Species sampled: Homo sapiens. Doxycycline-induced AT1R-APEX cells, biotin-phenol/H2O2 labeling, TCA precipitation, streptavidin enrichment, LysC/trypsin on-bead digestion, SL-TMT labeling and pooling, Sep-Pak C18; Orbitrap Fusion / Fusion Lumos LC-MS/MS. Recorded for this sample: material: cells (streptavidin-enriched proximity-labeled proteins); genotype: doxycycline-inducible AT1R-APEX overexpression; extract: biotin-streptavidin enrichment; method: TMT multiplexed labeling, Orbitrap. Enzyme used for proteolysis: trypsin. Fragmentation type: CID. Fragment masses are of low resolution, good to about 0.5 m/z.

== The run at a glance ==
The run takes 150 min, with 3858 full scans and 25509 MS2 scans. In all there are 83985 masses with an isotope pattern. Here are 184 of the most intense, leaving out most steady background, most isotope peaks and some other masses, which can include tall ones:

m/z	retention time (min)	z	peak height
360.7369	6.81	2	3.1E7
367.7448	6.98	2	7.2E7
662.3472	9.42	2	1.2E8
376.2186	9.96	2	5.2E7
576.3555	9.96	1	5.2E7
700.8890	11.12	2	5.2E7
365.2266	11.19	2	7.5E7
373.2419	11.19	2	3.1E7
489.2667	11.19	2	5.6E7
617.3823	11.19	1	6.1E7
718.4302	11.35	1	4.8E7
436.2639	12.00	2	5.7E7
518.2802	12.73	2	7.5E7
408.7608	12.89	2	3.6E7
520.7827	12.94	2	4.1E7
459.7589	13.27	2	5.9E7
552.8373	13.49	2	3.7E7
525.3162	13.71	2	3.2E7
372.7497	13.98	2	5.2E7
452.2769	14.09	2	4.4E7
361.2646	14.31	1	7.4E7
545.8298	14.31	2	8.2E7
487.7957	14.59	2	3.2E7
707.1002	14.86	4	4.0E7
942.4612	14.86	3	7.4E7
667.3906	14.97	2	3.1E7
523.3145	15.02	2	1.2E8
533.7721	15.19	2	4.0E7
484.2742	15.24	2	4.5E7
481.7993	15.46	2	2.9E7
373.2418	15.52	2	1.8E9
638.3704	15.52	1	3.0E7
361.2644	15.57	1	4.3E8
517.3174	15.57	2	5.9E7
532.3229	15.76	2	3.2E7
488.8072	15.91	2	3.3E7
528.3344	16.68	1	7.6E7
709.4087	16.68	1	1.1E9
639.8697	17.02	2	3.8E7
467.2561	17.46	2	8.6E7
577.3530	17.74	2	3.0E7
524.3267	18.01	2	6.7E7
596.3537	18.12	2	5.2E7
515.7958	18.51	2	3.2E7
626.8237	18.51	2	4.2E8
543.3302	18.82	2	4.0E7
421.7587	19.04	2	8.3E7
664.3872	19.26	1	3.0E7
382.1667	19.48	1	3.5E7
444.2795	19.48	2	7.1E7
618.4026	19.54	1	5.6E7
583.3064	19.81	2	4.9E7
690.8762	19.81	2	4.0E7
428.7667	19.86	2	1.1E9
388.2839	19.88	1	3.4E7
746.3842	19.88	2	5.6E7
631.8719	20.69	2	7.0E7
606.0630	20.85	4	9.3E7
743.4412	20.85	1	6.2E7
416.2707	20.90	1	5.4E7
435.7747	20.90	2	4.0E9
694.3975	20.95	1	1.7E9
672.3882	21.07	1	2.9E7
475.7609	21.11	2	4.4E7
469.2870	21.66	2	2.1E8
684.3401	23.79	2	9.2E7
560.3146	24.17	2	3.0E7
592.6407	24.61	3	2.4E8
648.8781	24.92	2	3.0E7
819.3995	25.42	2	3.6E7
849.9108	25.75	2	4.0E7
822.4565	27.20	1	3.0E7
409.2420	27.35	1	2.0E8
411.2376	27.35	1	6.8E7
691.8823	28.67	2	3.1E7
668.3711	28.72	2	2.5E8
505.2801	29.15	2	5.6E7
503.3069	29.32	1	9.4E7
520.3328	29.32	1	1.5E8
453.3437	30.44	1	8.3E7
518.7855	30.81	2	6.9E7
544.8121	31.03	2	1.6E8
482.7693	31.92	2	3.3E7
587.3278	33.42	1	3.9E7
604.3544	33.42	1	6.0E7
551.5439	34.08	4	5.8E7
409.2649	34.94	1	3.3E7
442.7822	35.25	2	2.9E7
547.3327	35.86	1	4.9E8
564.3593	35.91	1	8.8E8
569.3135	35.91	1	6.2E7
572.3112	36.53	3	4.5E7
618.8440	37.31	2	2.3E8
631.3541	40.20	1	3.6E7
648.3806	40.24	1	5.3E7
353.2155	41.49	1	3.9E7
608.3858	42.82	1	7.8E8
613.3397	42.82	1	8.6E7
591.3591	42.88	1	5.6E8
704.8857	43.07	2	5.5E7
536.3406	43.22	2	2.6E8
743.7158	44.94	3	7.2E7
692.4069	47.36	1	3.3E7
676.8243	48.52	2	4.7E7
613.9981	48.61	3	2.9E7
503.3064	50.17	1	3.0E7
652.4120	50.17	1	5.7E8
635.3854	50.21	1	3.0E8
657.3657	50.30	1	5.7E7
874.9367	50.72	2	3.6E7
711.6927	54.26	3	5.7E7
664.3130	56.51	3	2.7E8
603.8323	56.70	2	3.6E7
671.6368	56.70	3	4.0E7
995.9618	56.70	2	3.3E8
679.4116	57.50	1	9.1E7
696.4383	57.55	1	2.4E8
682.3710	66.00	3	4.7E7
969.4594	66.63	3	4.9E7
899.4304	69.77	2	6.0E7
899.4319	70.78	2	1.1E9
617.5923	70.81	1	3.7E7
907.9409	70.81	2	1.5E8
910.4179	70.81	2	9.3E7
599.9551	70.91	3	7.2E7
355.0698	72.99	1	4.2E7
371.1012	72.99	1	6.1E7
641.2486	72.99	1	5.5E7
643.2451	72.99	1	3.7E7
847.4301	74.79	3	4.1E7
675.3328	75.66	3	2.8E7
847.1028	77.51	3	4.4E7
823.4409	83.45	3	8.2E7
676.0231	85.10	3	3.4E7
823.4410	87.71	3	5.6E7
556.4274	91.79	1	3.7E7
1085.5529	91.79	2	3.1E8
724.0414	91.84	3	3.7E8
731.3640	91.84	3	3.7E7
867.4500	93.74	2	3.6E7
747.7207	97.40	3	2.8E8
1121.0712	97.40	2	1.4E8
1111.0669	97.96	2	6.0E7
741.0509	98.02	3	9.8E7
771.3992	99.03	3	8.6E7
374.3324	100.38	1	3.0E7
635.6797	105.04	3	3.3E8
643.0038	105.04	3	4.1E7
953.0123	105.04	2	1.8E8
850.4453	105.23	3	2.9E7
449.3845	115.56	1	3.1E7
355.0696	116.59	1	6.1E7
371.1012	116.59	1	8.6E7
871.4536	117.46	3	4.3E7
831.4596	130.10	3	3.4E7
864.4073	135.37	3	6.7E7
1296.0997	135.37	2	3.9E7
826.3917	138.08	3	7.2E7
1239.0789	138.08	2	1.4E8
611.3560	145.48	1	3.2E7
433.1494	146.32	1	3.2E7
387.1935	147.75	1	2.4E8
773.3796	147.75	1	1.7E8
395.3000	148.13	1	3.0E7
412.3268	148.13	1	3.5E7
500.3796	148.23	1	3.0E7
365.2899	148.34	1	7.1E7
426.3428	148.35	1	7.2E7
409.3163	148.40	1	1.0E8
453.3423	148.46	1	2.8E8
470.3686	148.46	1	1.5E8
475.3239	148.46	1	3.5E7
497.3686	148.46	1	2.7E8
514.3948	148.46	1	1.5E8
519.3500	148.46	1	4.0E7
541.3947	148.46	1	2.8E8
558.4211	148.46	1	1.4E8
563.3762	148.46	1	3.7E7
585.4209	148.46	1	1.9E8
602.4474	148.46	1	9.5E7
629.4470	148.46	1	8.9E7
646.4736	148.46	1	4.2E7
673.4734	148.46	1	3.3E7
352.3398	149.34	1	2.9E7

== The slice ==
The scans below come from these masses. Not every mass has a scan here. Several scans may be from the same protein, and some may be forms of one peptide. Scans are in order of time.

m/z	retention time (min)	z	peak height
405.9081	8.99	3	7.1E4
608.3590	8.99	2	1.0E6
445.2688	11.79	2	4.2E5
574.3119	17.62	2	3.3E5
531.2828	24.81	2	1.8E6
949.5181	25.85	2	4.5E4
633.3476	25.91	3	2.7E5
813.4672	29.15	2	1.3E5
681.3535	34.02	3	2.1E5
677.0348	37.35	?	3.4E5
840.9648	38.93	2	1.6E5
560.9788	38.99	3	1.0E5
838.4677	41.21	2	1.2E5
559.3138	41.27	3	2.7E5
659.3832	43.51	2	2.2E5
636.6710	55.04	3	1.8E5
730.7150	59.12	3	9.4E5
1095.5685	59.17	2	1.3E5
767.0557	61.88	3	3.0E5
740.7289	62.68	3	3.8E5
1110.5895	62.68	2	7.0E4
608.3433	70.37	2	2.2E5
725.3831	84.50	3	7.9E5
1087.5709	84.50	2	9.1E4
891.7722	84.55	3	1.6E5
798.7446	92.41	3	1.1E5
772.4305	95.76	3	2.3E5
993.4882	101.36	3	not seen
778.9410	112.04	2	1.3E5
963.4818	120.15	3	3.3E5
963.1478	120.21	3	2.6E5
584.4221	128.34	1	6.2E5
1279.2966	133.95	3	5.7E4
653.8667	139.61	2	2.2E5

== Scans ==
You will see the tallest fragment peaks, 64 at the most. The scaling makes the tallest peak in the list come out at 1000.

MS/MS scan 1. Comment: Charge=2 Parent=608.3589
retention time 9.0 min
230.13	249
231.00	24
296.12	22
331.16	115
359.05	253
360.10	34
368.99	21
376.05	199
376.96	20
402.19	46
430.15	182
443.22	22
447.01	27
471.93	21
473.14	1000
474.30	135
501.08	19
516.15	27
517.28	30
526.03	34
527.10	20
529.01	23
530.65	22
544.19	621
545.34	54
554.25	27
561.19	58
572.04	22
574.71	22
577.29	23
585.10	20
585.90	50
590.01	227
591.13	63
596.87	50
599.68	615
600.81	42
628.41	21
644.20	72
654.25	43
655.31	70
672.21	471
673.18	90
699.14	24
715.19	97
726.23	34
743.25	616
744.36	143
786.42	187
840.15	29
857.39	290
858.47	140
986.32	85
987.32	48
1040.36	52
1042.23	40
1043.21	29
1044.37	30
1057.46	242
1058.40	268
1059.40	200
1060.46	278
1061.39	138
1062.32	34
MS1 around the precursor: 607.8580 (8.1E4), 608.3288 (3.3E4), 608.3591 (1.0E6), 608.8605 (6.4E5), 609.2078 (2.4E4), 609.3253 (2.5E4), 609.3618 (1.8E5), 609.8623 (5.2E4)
Matched peaks:
* 376.05 = y1
* 473.14 = y2
* 786.42 = y5
* 857.39 = y6
* 359.05 = b1
* 430.15 = b2
* 743.25 = b5
* 726.23 = b5-NH3
* 331.16 = a1
* 402.19 = a2
* 516.15 = a3
* 644.20 = a4
* 544.19 = y3 or b3
* 672.21 = y4 or b4
* 599.68 = precursor-H2O++
* 360.10 = b1 isotope
* 376.96 = y1 isotope
* 474.30 = y2 isotope
* 744.36 = b5 isotope
* 858.47 = y6 isotope
Assignment: [TMT6plex]-EANQAPK[TMT6plex], very strong
From: Leucine-rich repeat-containing protein 59 (LRRC59, Q96AG4)

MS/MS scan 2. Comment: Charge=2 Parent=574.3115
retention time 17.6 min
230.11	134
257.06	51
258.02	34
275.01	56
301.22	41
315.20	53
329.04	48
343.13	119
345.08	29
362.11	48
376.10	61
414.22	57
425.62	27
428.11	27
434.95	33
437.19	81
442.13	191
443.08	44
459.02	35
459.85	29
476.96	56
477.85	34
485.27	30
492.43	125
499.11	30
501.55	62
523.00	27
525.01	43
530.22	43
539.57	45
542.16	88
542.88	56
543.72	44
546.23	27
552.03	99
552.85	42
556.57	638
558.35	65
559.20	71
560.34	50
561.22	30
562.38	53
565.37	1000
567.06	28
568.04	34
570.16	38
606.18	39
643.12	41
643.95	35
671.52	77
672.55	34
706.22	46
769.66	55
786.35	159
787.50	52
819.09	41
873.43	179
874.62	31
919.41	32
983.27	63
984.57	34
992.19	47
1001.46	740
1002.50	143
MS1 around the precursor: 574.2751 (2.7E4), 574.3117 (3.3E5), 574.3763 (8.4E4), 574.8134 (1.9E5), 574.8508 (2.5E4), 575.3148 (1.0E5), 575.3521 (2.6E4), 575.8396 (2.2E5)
Matched peaks:
* 275.01 = y2
* 362.11 = y3
* 706.22 = y6
* 442.13 = b2
* 786.35 = b5
* 873.43 = b6
* 1001.46 = b7
* 257.06 = y2-H2O
* 345.08 = y3-NH3
* 459.02 = y4-H2O
* 301.22 = a1
* 414.22 = a2
* 542.16 = a3
* 565.37 = precursor-H2O++
* 443.08 = b2 isotope
* 787.50 = b5 isotope
* 874.62 = b6 isotope
* 1002.50 = b7 isotope
Assignment: [TMT6plex]-VLQTDSQQ, very strong
From: Leucine-rich repeat-containing protein 59 (LRRC59, Q96AG4)

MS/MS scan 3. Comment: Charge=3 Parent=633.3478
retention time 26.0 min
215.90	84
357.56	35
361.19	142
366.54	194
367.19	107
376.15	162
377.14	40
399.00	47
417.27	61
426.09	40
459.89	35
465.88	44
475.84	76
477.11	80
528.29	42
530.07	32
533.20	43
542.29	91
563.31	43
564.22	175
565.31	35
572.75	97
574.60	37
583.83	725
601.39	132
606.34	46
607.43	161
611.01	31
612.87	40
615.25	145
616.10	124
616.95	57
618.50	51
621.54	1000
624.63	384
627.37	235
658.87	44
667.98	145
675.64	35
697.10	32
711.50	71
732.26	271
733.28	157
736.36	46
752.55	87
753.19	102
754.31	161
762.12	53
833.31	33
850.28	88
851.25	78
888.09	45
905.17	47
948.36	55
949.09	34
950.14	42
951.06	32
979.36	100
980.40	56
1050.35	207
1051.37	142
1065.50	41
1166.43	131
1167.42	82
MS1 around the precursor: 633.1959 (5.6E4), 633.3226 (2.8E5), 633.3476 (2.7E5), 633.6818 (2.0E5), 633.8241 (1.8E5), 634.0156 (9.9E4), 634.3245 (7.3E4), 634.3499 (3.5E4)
Matched peaks:
* 376.15 = y1
* 477.11 = y2
* 564.22 = y3
* 732.26 = y5
* 366.54 = y5++
* 948.36 = y7
* 572.75 = y9++
* 542.29 = b3
* 754.31 = b5
* 475.84 = b7++
* 1065.50 = b8
* 533.20 = b8++
* 1166.43 = b9
* 583.83 = b9++
* 667.98 = b11++
* 736.36 = b5-H2O
* 658.87 = b11-H2O++
* 627.37 = precursor-H2O+++
* 377.14 = y1 isotope
* 565.31 = y3 isotope
* 733.28 = y5 isotope
* 1167.42 = b9 isotope
Assignment: [TMT6plex]-SPQPDPVDTPASTK[TMT6plex], very strong
From: Proliferation marker protein Ki-67 (MKI67, P46013)

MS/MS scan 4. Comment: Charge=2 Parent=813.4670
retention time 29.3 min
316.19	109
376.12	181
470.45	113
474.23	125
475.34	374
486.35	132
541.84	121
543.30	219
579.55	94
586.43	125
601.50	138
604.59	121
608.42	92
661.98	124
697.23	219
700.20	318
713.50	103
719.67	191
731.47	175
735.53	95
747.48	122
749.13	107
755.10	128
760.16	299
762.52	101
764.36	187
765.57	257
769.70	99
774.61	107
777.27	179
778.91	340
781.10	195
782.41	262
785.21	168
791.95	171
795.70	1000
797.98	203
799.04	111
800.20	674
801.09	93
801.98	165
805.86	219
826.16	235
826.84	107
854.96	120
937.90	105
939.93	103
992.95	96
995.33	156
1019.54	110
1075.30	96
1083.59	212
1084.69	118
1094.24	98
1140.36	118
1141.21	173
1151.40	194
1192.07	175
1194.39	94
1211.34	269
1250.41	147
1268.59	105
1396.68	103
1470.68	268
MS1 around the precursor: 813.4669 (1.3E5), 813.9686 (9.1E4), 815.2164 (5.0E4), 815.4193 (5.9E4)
Matched peaks:
* 376.12 = y1
* 475.34 = y2
* 800.20 = y5
* 1083.59 = y8
* 1140.36 = y9
* 486.35 = b4
* 543.30 = b5
* 697.23 = b7
* 826.16 = b8
* 1151.40 = b11
* 1250.41 = b12
* 782.41 = y5-H2O
* 316.19 = a2
* 801.09 = y5 isotope
* 1084.69 = y8 isotope
Assignment: [TMT6plex]-GGAAGPGEPVEVK[TMT6plex], very strong
From: Uncharacterized protein C6orf132 (C6orf132, Q5T0Z8)

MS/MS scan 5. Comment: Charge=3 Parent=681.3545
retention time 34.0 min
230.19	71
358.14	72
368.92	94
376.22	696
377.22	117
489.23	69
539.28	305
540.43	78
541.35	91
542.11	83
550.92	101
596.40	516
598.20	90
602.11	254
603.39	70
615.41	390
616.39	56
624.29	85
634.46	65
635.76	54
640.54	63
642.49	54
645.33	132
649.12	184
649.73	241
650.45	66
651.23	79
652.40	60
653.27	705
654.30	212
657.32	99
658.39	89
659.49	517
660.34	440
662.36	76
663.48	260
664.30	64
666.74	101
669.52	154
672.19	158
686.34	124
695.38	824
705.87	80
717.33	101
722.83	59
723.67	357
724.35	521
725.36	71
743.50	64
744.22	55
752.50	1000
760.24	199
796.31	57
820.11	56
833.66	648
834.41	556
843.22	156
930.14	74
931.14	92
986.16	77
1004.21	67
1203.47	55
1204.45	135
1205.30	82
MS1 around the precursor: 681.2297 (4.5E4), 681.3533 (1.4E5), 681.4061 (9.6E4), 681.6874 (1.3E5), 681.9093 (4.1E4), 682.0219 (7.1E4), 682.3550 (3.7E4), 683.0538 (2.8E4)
Matched peaks:
* 376.22 = y1
* 539.28 = y2
* 596.40 = y3
* 653.27 = y4
* 724.35 = y5
* 635.76 = y11++
* 657.32 = b4
* 624.29 = b10++
* 659.49 = b11++
* 695.38 = b12++
* 723.67 = b13++
* 752.50 = b14++
* 833.66 = b15++
* 358.14 = y1-H2O
* 550.92 = b9-H2O++
* 615.41 = b10-H2O++
* 686.34 = b12-H2O++
* 377.22 = y1 isotope
* 540.43 = y2 isotope
* 654.30 = y4 isotope
* 725.36 = y5 isotope
Assignment: [TMT6plex]-NLAEDASSTEAAGGYK[TMT6plex], very strong
From: Rho guanine nucleotide exchange factor 11 (ARHGEF11, O15085)

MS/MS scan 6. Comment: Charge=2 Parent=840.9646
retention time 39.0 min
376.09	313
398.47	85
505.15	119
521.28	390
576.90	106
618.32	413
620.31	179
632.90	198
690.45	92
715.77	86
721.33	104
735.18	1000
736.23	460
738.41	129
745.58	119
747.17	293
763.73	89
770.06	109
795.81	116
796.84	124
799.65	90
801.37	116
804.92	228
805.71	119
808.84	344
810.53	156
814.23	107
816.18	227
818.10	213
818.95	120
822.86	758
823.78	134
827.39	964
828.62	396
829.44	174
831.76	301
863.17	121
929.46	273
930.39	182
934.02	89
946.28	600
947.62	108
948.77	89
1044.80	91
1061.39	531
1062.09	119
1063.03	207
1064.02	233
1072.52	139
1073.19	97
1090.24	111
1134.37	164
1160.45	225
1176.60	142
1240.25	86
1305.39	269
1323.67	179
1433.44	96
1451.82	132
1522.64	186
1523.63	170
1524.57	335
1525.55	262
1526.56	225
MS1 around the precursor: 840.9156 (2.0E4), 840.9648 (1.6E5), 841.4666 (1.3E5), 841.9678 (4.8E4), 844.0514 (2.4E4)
Matched peaks:
* 376.09 = y1
* 505.15 = y2
* 618.32 = y3
* 747.17 = y4
* 818.10 = y5
* 946.28 = y6
* 1061.39 = y7
* 1160.45 = y8
* 1323.67 = y9
* 521.28 = b2
* 620.31 = b3
* 735.18 = b4
* 863.17 = b5
* 1176.60 = b8
* 1305.39 = b9
* 801.37 = y5-NH3
* 831.76 = precursor-H2O++
* 736.23 = b4 isotope
* 818.95 = y5 isotope
Assignment: [TMT6plex]-QYVDQAELEK[TMT6plex], very strong
From: Hydroxymethylglutaryl-CoA synthase, cytoplasmic (HMGCS1, Q01581)

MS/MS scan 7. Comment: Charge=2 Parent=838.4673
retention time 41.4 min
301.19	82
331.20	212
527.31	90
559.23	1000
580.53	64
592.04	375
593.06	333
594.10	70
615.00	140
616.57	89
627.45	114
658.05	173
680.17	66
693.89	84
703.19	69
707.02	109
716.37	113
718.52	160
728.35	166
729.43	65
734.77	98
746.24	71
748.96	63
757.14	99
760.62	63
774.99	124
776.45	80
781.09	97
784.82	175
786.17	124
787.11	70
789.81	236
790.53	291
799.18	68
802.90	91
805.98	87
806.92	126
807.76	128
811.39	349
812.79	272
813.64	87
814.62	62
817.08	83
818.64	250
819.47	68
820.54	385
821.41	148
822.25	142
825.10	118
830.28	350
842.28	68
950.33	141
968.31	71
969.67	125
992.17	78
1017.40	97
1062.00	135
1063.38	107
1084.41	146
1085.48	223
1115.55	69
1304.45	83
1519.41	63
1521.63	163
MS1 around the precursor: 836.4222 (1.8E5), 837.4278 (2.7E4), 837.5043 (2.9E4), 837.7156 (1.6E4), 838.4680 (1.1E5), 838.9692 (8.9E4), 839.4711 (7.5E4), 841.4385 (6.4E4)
Matched peaks:
* 592.04 = y3
* 707.02 = y4
* 301.19 = b1
* 728.35 = b5
* 1084.41 = b8
* 1115.55 = y8-NH3
* 527.31 = b3-NH3
* 830.28 = precursor-NH3++
* 729.43 = b5 isotope
Assignment: [TMT6plex]-AENALLQDSEK[TMT6plex], very strong
From: Inactive tyrosine-protein kinase PEAK1 (PEAK1, Q9H792)

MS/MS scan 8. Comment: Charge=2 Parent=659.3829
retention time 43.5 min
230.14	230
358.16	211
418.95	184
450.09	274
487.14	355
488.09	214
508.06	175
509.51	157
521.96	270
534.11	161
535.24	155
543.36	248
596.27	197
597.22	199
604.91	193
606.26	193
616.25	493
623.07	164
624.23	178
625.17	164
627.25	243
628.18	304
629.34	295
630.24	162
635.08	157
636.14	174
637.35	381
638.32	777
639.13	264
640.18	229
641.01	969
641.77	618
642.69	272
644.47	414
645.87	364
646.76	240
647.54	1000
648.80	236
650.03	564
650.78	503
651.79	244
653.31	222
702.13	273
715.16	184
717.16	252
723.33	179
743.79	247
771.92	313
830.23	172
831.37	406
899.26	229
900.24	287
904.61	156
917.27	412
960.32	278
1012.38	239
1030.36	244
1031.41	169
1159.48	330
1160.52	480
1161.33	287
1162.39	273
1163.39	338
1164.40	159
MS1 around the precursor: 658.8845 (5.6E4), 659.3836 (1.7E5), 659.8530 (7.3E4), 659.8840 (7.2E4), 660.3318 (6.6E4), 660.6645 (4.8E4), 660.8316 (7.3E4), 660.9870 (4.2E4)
Matched peaks:
* 702.13 = y6
* 831.37 = y7
* 960.32 = y8
* 358.16 = b1
* 487.14 = b2
* 616.25 = b3
* 717.16 = b4
* 830.23 = b5
* 917.27 = b6
* 1030.36 = b7
* 899.26 = b6-H2O
* 900.24 = b6-NH3
* 1012.38 = b7-H2O
* 650.03 = precursor-H2O++
* 1031.41 = b7 isotope
Assignment: [TMT6plex]-QEETISIIR, very strong
From: Transmembrane protein 94 (TMEM94, Q12767)

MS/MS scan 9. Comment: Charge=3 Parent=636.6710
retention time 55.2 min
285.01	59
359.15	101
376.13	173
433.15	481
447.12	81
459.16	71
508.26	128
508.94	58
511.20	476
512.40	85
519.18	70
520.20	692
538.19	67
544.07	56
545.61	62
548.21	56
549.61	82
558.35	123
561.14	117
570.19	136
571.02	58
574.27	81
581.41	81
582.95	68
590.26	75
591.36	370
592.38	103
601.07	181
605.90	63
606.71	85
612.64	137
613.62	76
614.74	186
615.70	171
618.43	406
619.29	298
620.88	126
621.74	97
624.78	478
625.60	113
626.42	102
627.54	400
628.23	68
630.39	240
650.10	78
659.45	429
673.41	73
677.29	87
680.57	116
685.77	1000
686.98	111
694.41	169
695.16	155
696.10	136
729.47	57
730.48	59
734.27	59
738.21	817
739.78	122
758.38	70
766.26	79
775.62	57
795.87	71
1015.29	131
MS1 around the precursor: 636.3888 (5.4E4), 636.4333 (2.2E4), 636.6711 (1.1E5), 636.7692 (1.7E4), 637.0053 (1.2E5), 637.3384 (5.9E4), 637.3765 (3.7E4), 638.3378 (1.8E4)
Matched peaks:
* 376.13 = y1
* 433.15 = y2
* 520.20 = y3
* 591.36 = y4
* 447.12 = y7++
* 1015.29 = b7
* 508.26 = b7++
* 659.45 = b10++
* 738.21 = b12++
* 359.15 = y1-NH3
* 549.61 = b8-H2O++
* 606.71 = b9-H2O++
* 685.77 = b11-H2O++
* 592.38 = y4 isotope
Assignment: [TMT6plex]-DELADEITNSASGK[TMT6plex], strong
From: Myosin-10 (MYH10, P35580)

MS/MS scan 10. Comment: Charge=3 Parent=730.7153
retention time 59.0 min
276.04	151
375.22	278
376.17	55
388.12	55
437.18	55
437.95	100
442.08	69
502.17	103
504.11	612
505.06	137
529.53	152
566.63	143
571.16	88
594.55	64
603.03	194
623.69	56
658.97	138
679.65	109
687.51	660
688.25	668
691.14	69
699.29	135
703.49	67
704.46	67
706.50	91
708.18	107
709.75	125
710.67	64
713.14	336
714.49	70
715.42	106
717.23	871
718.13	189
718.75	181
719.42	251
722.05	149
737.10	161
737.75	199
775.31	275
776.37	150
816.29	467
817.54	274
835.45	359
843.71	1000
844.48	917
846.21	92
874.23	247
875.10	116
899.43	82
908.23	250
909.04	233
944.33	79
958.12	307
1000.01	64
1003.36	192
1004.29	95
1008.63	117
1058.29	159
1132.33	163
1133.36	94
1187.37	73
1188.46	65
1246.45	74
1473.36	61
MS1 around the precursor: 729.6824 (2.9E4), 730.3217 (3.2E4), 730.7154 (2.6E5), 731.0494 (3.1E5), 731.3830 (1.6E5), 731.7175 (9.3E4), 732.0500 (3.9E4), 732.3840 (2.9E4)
Matched peaks:
* 276.04 = y2
* 375.22 = y3
* 504.11 = y4
* 603.03 = y5
* 717.23 = y6
* 816.29 = y7
* 944.33 = y8
* 1058.29 = y9
* 529.53 = y9++
* 1187.37 = y10
* 594.55 = y10++
* 658.97 = y11++
* 708.18 = y12++
* 442.08 = b2
* 571.16 = b3
* 775.31 = b5
* 388.12 = b5++
* 874.23 = b6
* 1003.36 = b7
* 502.17 = b7++
* 1132.33 = b8
* 566.63 = b8++
* 1246.45 = b9
* 623.69 = b9++
* 688.25 = b10++
* 1473.36 = b11
* 737.75 = b11++
* 843.71 = b13++
* 908.23 = b14++
* 958.12 = b15++
* 1008.63 = b16++
* 899.43 = b14-H2O++
* 699.29 = y6-H2O or y12-H2O++
* 376.17 = y3 isotope
* 505.06 = y4 isotope
* 718.13 = y6 isotope
* 776.37 = b5 isotope
* 1004.29 = b7 isotope
* 1133.36 = b8 isotope
* 1188.46 = y10 isotope
Assignment: [TMT6plex]-VLEGM[Oxidation]VEENQVNVEVTR, very strong
From: Desmoglein-2 (DSG2, Q14126)

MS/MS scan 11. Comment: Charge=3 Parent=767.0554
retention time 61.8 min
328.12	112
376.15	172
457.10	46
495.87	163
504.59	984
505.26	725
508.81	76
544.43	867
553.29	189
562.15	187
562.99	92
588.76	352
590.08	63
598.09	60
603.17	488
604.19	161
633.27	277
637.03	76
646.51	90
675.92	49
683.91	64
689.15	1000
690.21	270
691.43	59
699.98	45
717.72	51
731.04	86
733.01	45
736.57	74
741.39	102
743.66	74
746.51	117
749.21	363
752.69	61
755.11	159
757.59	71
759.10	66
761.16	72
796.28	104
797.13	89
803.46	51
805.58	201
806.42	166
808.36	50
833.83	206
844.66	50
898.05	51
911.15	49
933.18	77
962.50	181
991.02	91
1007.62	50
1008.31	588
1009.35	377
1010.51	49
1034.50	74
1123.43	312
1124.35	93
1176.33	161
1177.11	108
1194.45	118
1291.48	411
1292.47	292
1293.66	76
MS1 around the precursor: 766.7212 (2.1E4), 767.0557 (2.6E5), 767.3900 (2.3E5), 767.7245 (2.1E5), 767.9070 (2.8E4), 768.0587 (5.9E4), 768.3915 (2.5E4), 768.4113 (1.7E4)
Matched peaks:
* 376.15 = y1
* 505.26 = y2
* 633.27 = y3
* 796.28 = y4
* 1008.31 = y6
* 504.59 = y6++
* 1123.43 = y7
* 1194.45 = y8
* 683.91 = y10++
* 805.58 = y12++
* 590.08 = b4
* 689.15 = b5
* 1034.50 = b8
* 553.29 = b9++
* 1176.33 = b10
* 588.76 = b10++
* 1291.48 = b11
* 646.51 = b11++
* 833.83 = b14++
* 962.50 = b16++
* 508.81 = b8-H2O++
* 544.43 = b9-H2O++
* 562.15 = a4 or y7++
* 690.21 = b5 isotope
* 1009.35 = y6 isotope
* 1124.35 = y7 isotope
* 1292.47 = b11 isotope
Assignment: [TMT6plex]-TSDGVPFTAADPDYQEK[TMT6plex], very strong
From: Polyadenylate-binding protein-interacting protein 1 (PAIP1, Q9H074)

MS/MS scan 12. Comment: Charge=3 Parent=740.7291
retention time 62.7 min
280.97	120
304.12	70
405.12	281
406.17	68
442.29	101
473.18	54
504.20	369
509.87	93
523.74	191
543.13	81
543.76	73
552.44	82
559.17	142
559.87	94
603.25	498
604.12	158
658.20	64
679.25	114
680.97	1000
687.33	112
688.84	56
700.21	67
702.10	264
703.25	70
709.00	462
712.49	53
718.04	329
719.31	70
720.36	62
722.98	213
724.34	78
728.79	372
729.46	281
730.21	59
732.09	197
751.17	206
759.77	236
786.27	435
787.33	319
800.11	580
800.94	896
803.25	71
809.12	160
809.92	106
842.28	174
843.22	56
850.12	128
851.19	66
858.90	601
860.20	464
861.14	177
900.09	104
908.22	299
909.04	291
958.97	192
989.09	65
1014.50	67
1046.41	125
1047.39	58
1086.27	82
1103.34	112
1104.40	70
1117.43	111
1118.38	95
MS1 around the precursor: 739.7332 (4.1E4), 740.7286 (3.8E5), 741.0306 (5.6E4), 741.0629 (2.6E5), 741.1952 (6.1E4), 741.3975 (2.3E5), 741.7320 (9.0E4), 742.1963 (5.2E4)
Matched peaks:
* 304.12 = y2
* 405.12 = y3
* 504.20 = y4
* 603.25 = y5
* 702.10 = y6
* 803.25 = y7
* 860.20 = y8
* 1103.34 = y10
* 552.44 = y10++
* 718.04 = y13++
* 658.20 = b4
* 786.27 = b5
* 442.29 = b6++
* 1046.41 = b7
* 1117.43 = b8
* 680.97 = b10++
* 759.77 = b12++
* 858.90 = b14++
* 908.22 = b15++
* 958.97 = b16++
* 842.28 = y8-H2O
* 700.21 = b11-H2O++
* 850.12 = b14-H2O++
* 1014.50 = b17-H2O++
* 543.13 = b3 or y10-H2O++
* 709.00 = b11++ or y13-H2O++
* 406.17 = y3 isotope
* 604.12 = y5 isotope
* 703.25 = y6 isotope
* 843.22 = y8-H2O isotope
* 861.14 = y8 isotope
* 1047.39 = b7 isotope
* 1104.40 = y10 isotope
* 1118.38 = b8 isotope
Assignment: [TMT6plex]-TLVDQPYANEGTVVVTER, very strong
From: Desmoglein-2 (DSG2, Q14126)

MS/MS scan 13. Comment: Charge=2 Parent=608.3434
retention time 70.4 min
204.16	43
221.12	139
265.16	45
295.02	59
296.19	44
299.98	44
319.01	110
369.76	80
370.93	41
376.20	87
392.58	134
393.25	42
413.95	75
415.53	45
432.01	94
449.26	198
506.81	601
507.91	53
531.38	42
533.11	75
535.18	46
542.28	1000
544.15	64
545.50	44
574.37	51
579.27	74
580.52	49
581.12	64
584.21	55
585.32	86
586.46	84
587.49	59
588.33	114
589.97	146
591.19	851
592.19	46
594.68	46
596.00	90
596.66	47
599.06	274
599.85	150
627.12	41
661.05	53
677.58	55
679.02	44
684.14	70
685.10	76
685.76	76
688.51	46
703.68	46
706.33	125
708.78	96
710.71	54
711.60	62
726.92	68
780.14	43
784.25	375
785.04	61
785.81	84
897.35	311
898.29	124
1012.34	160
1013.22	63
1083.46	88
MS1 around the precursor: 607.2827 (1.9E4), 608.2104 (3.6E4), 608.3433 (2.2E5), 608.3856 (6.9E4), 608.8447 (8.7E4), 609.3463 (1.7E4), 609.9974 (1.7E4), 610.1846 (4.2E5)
Matched peaks:
* 319.01 = y3
* 432.01 = y4
* 685.10 = b4
* 784.25 = b5
* 897.35 = b6
* 1012.34 = b7
* 1083.46 = b8
* 413.95 = y4-H2O
* 599.06 = precursor-H2O++
* 898.29 = b6 isotope
* 1013.22 = b7 isotope
Assignment: [TMT6plex]-IENVVLDAN, very strong
From: Polyadenylate-binding protein-interacting protein 1 (PAIP1, Q9H074)

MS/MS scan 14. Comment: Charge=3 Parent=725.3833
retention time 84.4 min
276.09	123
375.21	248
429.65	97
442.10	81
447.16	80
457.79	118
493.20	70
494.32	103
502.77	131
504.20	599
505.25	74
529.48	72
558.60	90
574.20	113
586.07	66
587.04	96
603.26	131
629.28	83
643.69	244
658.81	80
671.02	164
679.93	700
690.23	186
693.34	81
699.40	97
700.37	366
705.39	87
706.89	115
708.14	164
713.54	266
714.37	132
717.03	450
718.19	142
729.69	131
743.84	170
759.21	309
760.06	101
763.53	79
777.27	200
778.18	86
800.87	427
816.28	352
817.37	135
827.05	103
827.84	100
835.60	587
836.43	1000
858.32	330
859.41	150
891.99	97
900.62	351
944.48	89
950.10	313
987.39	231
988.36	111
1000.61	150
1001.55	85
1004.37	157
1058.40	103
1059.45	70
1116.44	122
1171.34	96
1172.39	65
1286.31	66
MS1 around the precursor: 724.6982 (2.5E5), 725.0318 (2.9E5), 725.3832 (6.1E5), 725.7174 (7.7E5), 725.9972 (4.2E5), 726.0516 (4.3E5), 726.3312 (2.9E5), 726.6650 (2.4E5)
Compared with scan 10, the neutral mass is about 16.00 Da lighter. Shared peaks include that scan's y5, y6, y7, y8, y9, y9++, y11++ and y12++. Shifted by that mass, divided by the ion's charge: that scan's b5 to 759.21, b6 to 858.32, b7 to 987.39, b8 to 1116.44, b8++ to 558.60.
Matched peaks:
* 276.09 = y2
* 375.21 = y3
* 504.20 = y4
* 603.26 = y5
* 717.03 = y6
* 816.28 = y7
* 944.48 = y8
* 1058.40 = y9
* 529.48 = y9++
* 658.81 = y11++
* 708.14 = y12++
* 442.10 = b2
* 759.21 = b5
* 858.32 = b6
* 987.39 = b7
* 1116.44 = b8
* 558.60 = b8++
* 679.93 = b10++
* 729.69 = b11++
* 835.60 = b13++
* 900.62 = b14++
* 950.10 = b15++
* 1000.61 = b16++
* 777.27 = b12-H2O++
* 827.05 = b13-H2O++
* 505.25 = y4 isotope
* 718.19 = y6 isotope
* 760.06 = b5 isotope
* 817.37 = y7 isotope
* 859.41 = b6 isotope
* 988.36 = b7 isotope
* 1059.45 = y9 isotope
Assignment: [TMT6plex]-VLEGMVEENQVNVEVTR, very strong
From: Desmoglein-2 (DSG2, Q14126)

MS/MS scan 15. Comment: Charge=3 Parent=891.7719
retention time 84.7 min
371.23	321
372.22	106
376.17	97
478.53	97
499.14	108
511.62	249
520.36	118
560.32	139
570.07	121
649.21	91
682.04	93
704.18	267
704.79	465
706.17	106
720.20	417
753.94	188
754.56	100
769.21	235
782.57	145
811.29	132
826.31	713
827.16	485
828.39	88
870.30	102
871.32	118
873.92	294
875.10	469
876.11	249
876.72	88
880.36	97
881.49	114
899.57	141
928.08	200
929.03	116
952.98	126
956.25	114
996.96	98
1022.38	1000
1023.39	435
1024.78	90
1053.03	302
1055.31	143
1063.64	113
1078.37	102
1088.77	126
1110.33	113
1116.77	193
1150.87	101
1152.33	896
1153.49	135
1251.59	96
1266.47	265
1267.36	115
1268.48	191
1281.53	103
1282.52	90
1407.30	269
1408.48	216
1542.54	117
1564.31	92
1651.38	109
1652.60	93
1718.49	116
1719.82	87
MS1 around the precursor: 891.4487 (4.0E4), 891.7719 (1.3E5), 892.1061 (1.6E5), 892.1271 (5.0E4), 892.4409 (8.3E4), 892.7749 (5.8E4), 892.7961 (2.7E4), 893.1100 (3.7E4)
Matched peaks:
* 371.23 = y3
* 499.14 = y5
* 570.07 = y6
* 956.25 = y10
* 1110.33 = y12
* 704.79 = y15++
* 826.31 = y17++
* 875.10 = b7
* 1022.38 = b8
* 1266.47 = b10
* 782.57 = b13++
* 811.29 = b14++
* 1116.77 = b21++
* 1152.33 = b22++
* 899.57 = y9 or y18++
* 372.22 = y3 isotope
* 876.11 = b7 isotope
* 1023.39 = b8 isotope
* 1267.36 = b10 isotope
Assignment: [TMT6plex]-DSPSSTAFPFPEAGPGEEAAGAPVR, strong
From: Formin-2 (FMN2, Q9NZ56)

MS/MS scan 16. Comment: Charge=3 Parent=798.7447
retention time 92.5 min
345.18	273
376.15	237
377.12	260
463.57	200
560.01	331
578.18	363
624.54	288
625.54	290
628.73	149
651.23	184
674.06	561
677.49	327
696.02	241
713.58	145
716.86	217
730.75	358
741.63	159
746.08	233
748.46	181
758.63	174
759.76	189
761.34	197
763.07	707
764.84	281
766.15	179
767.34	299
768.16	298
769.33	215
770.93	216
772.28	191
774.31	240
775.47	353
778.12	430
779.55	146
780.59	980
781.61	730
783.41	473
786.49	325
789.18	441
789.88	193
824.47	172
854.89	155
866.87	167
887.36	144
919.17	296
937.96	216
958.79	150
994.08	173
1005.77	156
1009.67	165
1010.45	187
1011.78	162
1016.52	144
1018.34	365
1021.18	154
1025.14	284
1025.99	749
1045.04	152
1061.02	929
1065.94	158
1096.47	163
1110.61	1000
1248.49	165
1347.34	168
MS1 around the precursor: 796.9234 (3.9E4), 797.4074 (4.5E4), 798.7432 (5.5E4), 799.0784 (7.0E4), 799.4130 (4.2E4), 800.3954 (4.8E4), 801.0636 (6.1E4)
Matched peaks:
* 345.18 = y3
* 937.96 = y17++
* 1248.49 = b9
* 674.06 = b10++
* 774.31 = b12++
* 1025.99 = b16++
* 1061.02 = b17++
* 1110.61 = b18++
* 1016.52 = b16-H2O++
Assignment: [TMT6plex]-QYSSDPVIEVAETC[Carbamidomethyl]QLAVR, strong
From: Deoxyhypusine hydroxylase (DOHH, Q9BU89)

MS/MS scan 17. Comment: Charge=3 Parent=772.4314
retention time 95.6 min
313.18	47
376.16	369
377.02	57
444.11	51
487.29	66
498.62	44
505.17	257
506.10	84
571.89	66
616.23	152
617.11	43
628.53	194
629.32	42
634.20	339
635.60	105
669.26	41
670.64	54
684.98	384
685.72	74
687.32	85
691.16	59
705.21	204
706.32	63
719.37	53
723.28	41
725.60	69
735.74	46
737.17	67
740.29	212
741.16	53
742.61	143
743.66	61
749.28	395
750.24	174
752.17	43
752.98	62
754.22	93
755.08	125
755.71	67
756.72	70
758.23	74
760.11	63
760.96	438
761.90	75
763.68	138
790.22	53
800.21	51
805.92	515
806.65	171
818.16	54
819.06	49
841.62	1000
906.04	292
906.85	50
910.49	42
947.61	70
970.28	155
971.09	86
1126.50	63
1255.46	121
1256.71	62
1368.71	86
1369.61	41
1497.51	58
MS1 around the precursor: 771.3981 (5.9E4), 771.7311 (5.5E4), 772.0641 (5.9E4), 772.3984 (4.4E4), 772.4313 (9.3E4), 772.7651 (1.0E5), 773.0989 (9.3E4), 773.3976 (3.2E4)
Matched peaks:
* 376.16 = y1
* 505.17 = y2
* 634.20 = y3
* 705.21 = y4
* 444.11 = b2
* 669.26 = b4
* 1126.50 = b8
* 1255.46 = b9
* 628.53 = b9++
* 1368.71 = b10
* 684.98 = b10++
* 749.28 = b11++
* 805.92 = b12++
* 841.62 = b13++
* 906.04 = b14++
* 970.28 = b15++
* 616.23 = y3-H2O
* 687.32 = y4-H2O
* 740.29 = b11-H2O++
* 377.02 = y1 isotope
* 506.10 = y2 isotope
* 617.11 = y3-H2O isotope
* 706.32 = y4 isotope
* 1369.61 = b10 isotope
Assignment: [TMT6plex]-TLPQQESLEIELAEEK[TMT6plex], very strong
From: F-actin-uncapping protein LRRC16A (CARMIL1, Q5VZK9)

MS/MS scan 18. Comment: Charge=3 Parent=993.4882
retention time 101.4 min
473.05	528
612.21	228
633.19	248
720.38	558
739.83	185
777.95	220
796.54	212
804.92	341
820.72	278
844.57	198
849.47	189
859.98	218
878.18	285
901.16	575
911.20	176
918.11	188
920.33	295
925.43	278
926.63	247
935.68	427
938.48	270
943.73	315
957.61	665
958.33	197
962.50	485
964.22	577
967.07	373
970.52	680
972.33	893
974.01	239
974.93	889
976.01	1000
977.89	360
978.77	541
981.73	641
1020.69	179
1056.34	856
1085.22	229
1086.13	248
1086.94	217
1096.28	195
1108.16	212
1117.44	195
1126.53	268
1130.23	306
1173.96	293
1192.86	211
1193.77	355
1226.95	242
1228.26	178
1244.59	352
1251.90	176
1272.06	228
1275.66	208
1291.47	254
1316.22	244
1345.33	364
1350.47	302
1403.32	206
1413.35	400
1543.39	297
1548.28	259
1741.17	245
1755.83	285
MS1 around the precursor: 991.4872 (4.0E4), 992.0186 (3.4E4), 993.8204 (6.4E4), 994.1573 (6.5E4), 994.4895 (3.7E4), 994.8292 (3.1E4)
Matched peaks:
* 473.05 = y2
* 633.19 = y3
* 720.38 = y4
* 849.47 = y5
* 920.33 = y6
* 612.21 = y9++
* 1096.28 = y19++
* 957.61 = b7
* 1755.83 = b15
* 878.18 = b15++
* 935.68 = b16++
* 1130.23 = b20++
* 1173.96 = b21++
* 938.48 = y15-H2O++
* 974.01 = y16-H2O++
* 970.52 = b17-H2O++
* 1056.34 = b19-H2O++
* 1244.59 = b22-H2O++
Assignment: [TMT6plex]-EVDDVLGGAAAWENVDSTAESC[Carbamidomethyl]PK[TMT6plex], strong
From: DNA-directed RNA polymerase III subunit RPC10 (POLR3K, Q9Y2Y1)

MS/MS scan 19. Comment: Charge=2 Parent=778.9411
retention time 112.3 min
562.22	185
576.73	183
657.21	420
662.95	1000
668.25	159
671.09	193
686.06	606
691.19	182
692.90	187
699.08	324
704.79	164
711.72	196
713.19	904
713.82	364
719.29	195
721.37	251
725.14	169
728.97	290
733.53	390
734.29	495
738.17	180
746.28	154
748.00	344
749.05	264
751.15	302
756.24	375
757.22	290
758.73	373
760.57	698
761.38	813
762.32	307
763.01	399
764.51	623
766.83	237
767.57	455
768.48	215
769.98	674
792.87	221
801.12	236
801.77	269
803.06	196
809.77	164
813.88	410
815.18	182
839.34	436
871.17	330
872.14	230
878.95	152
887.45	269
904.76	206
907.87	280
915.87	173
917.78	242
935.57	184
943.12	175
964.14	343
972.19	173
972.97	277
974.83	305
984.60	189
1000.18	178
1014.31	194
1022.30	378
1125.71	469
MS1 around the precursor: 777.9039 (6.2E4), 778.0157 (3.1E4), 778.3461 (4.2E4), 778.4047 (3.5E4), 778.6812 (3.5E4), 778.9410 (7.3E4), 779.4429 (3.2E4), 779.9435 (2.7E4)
Matched peaks:
* 756.24 = y7
* 871.17 = y8
* 686.06 = b4
* 801.12 = b5
* 668.25 = b4-H2O
* 769.98 = precursor-H2O++
* 872.14 = y8 isotope
Assignment: [TMT6plex]-ETILDPNLQATL, strong
From: Neuron navigator 1 (NAV1, Q8NEY1)

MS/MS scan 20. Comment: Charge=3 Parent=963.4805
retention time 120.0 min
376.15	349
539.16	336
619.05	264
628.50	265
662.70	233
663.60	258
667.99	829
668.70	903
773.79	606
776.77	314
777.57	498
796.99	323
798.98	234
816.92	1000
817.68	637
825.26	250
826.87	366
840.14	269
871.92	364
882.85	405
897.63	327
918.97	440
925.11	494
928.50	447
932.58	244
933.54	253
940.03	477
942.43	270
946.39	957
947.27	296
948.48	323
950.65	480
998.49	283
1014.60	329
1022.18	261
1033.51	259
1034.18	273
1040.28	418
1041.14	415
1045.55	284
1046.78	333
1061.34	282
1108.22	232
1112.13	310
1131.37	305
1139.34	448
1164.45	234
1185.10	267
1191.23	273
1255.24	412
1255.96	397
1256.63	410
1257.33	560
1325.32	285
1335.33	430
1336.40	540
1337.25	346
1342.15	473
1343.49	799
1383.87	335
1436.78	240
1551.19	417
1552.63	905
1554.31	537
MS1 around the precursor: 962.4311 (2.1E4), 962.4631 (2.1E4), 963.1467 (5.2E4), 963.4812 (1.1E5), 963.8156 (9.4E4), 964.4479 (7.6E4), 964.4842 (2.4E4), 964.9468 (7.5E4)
Matched peaks:
* 376.15 = y1
* 539.16 = y2
* 667.99 = y3
* 796.99 = y4
* 1040.28 = y6
* 1139.34 = y7
* 1335.33 = y9
* 773.79 = y11++
* 816.92 = y12++
* 1255.24 = b8
* 1552.63 = b11
* 776.77 = b11++
* 825.26 = b12++
* 1045.55 = b16++
* 1256.63 = b19++
* 1022.18 = y6-H2O
* 1325.32 = b9-NH3
Assignment: [TMT6plex]-DIFEEDNYSPIPVVNEEEYK[TMT6plex] as its M+1 isotope, weak; alternatively [TMT6plex]-DIFEEDN[Deamidated]YSPIPVVNEEEYK[TMT6plex], very weak
From: Exocyst complex component 6 (EXOC6, Q8TAG9), if the peptide is right

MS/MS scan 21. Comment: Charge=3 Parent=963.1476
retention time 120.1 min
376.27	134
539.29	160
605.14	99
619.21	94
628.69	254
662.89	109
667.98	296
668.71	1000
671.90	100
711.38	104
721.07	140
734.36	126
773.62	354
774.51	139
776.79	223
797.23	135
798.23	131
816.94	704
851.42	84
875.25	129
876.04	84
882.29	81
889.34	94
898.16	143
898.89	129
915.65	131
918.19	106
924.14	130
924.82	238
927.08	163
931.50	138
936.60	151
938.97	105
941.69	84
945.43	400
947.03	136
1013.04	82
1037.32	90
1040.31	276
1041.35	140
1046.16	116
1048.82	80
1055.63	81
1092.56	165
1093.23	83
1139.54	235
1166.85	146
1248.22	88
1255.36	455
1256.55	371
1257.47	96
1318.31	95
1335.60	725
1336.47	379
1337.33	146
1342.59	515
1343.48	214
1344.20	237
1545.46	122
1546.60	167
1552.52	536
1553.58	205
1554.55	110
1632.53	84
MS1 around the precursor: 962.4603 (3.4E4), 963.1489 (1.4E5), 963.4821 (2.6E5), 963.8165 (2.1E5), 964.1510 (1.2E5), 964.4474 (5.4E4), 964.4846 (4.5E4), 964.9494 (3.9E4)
Matched peaks:
* 376.27 = y1
* 539.29 = y2
* 797.23 = y4
* 1040.31 = y6
* 1139.54 = y7
* 1335.60 = y9
* 773.62 = y11++
* 816.94 = y12++
* 898.89 = y13++
* 1013.04 = y15++
* 605.14 = b3
* 734.36 = b4
* 1092.56 = b7
* 1255.36 = b8
* 1342.59 = b9
* 1552.52 = b11
* 776.79 = b11++
* 875.25 = b13++
* 924.82 = b14++
* 1046.16 = b16++
* 711.38 = b10-H2O++
* 915.65 = b14-H2O++
* 668.71 = y9++ or y3
* 1041.35 = y6 isotope
* 1336.47 = y9 isotope
* 1343.48 = b9 isotope
* 1553.58 = b11 isotope
Assignment: [TMT6plex]-DIFEEDNYSPIPVVNEEEYK[TMT6plex], very strong
From: Exocyst complex component 6 (EXOC6, Q8TAG9)

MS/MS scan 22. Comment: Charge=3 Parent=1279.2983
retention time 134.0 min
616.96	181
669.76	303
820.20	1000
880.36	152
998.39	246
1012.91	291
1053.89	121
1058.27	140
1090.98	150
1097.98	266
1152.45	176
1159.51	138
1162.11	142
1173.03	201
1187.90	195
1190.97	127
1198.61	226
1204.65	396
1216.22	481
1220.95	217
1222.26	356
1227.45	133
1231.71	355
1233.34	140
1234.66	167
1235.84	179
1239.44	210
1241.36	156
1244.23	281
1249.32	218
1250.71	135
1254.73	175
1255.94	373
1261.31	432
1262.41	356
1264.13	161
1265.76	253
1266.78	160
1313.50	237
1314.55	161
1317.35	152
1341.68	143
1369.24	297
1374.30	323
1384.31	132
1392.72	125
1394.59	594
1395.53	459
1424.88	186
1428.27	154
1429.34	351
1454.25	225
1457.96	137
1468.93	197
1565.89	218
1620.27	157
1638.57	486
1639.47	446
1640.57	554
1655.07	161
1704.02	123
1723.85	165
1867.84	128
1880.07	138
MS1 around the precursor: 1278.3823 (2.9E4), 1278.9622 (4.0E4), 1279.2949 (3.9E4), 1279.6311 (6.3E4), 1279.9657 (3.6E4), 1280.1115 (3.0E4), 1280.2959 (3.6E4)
Matched peaks:
* 1058.27 = y10
* 1216.22 = y12
* 1313.50 = y13
* 1638.57 = y16
* 820.20 = y16++
* 1173.03 = y22++
* 1220.95 = y23++
* 1152.45 = b8
* 1394.59 = b10
* 1261.31 = b20++
* 1314.55 = y13 isotope
* 1395.53 = b10 isotope
* 1639.47 = y16 isotope
Assignment: [TMT6plex]-LPEPEELDLEPENM[Oxidation]ESVPLDPSASSSSLPLPDR as its M+1 isotope, strong
From: Insulin-like growth factor 1 receptor (IGF1R, P08069)

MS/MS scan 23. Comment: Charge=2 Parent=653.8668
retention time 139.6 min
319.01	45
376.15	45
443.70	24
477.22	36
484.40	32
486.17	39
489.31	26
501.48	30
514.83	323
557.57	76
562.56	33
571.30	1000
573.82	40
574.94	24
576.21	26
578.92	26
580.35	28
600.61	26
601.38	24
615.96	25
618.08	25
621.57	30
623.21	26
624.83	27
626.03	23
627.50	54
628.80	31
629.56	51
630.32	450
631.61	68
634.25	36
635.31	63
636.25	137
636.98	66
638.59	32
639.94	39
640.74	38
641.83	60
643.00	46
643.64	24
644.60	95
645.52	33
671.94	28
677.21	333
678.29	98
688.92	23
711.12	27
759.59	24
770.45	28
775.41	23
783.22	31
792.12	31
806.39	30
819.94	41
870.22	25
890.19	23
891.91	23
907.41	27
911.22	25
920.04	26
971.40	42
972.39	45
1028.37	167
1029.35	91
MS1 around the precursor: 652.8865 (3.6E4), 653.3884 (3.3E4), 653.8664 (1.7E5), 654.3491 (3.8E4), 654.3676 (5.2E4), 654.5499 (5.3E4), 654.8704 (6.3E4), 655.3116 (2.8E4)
Matched peaks:
* 677.21 = y6
* 907.41 = y8
* 630.32 = b4
* 971.40 = b7
* 1028.37 = b8
* 644.60 = precursor-H2O++
* 678.29 = y6 isotope
* 1029.35 = b8 isotope
Assignment: [TMT6plex]-GITEPPFGIF, very strong
From: Desmoglein-2 (DSG2, Q14126)

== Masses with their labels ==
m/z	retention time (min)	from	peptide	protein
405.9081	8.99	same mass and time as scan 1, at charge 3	[TMT6plex]-EANQAPK[TMT6plex]	LRRC59
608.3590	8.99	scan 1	[TMT6plex]-EANQAPK[TMT6plex]	LRRC59
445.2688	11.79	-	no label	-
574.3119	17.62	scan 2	[TMT6plex]-VLQTDSQQ	LRRC59
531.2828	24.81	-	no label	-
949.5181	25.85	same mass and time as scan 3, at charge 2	[TMT6plex]-SPQPDPVDTPASTK[TMT6plex]	MKI67
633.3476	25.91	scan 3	[TMT6plex]-SPQPDPVDTPASTK[TMT6plex]	MKI67
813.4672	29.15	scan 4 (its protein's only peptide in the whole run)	[TMT6plex]-GGAAGPGEPVEVK[TMT6plex]	C6orf132 (rests on one peptide)
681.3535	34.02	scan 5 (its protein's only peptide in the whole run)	[TMT6plex]-NLAEDASSTEAAGGYK[TMT6plex]	ARHGEF11 (rests on one peptide)
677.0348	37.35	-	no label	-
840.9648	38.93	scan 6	[TMT6plex]-QYVDQAELEK[TMT6plex]	HMGCS1
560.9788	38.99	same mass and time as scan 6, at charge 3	[TMT6plex]-QYVDQAELEK[TMT6plex]	HMGCS1
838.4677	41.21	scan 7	[TMT6plex]-AENALLQDSEK[TMT6plex]	PEAK1
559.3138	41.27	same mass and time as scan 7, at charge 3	[TMT6plex]-AENALLQDSEK[TMT6plex]	PEAK1
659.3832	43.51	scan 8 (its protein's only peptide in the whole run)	[TMT6plex]-QEETISIIR	TMEM94 (rests on one peptide)
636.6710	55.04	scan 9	[TMT6plex]-DELADEITNSASGK[TMT6plex]	MYH10
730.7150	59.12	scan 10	[TMT6plex]-VLEGM[Oxidation]VEENQVNVEVTR	DSG2
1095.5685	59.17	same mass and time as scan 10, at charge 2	[TMT6plex]-VLEGM[Oxidation]VEENQVNVEVTR	DSG2
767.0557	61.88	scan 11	[TMT6plex]-TSDGVPFTAADPDYQEK[TMT6plex]	PAIP1
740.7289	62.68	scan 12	[TMT6plex]-TLVDQPYANEGTVVVTER	DSG2
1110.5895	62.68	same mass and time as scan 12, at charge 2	[TMT6plex]-TLVDQPYANEGTVVVTER	DSG2
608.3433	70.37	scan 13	[TMT6plex]-IENVVLDAN	PAIP1
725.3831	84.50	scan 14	[TMT6plex]-VLEGMVEENQVNVEVTR	DSG2
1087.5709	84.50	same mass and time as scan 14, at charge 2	[TMT6plex]-VLEGMVEENQVNVEVTR	DSG2
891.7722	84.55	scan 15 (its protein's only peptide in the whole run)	[TMT6plex]-DSPSSTAFPFPEAGPGEEAAGAPVR	FMN2 (rests on one peptide)
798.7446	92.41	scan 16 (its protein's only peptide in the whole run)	[TMT6plex]-QYSSDPVIEVAETC[Carbamidomethyl]QLAVR	DOHH (rests on one peptide)
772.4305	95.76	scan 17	[TMT6plex]-TLPQQESLEIELAEEK[TMT6plex]	CARMIL1
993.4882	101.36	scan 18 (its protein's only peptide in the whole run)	[TMT6plex]-EVDDVLGGAAAWENVDSTAESC[Carbamidomethyl]PK[TMT6plex]	POLR3K (rests on one peptide)
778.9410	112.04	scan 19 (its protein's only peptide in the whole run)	[TMT6plex]-ETILDPNLQATL	NAV1 (rests on one peptide)
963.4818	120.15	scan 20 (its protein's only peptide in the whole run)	[TMT6plex]-DIFEEDNYSPIPVVNEEEYK[TMT6plex] as its M+1 isotope (uncertain)	EXOC6, if the peptide is right (rests on one peptide)
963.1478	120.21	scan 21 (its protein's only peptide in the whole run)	[TMT6plex]-DIFEEDNYSPIPVVNEEEYK[TMT6plex]	EXOC6 (rests on one peptide)
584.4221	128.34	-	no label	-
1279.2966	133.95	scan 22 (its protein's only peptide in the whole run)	[TMT6plex]-LPEPEELDLEPENM[Oxidation]ESVPLDPSASSSSLPLPDR as its M+1 isotope	IGF1R (rests on one peptide)
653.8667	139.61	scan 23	[TMT6plex]-GITEPPFGIF	DSG2

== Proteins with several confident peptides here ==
- Scans 1 and 2: 2 peptides of Leucine-rich repeat-containing protein 59 (LRRC59, Q96AG4). These scans cover residues 220-226 and 300-307 of its 307 residues.
- Scans 10, 12, 14 and 23: 3 peptides of Desmoglein-2 (DSG2, Q14126). These scans cover residues 93-102, 276-292 and 973-990 of its 1118 residues.
- Scans 11 and 13: 2 peptides of Polyadenylate-binding protein-interacting protein 1 (PAIP1, Q9H074). These scans cover residues 349-357 and 406-422 of its 479 residues.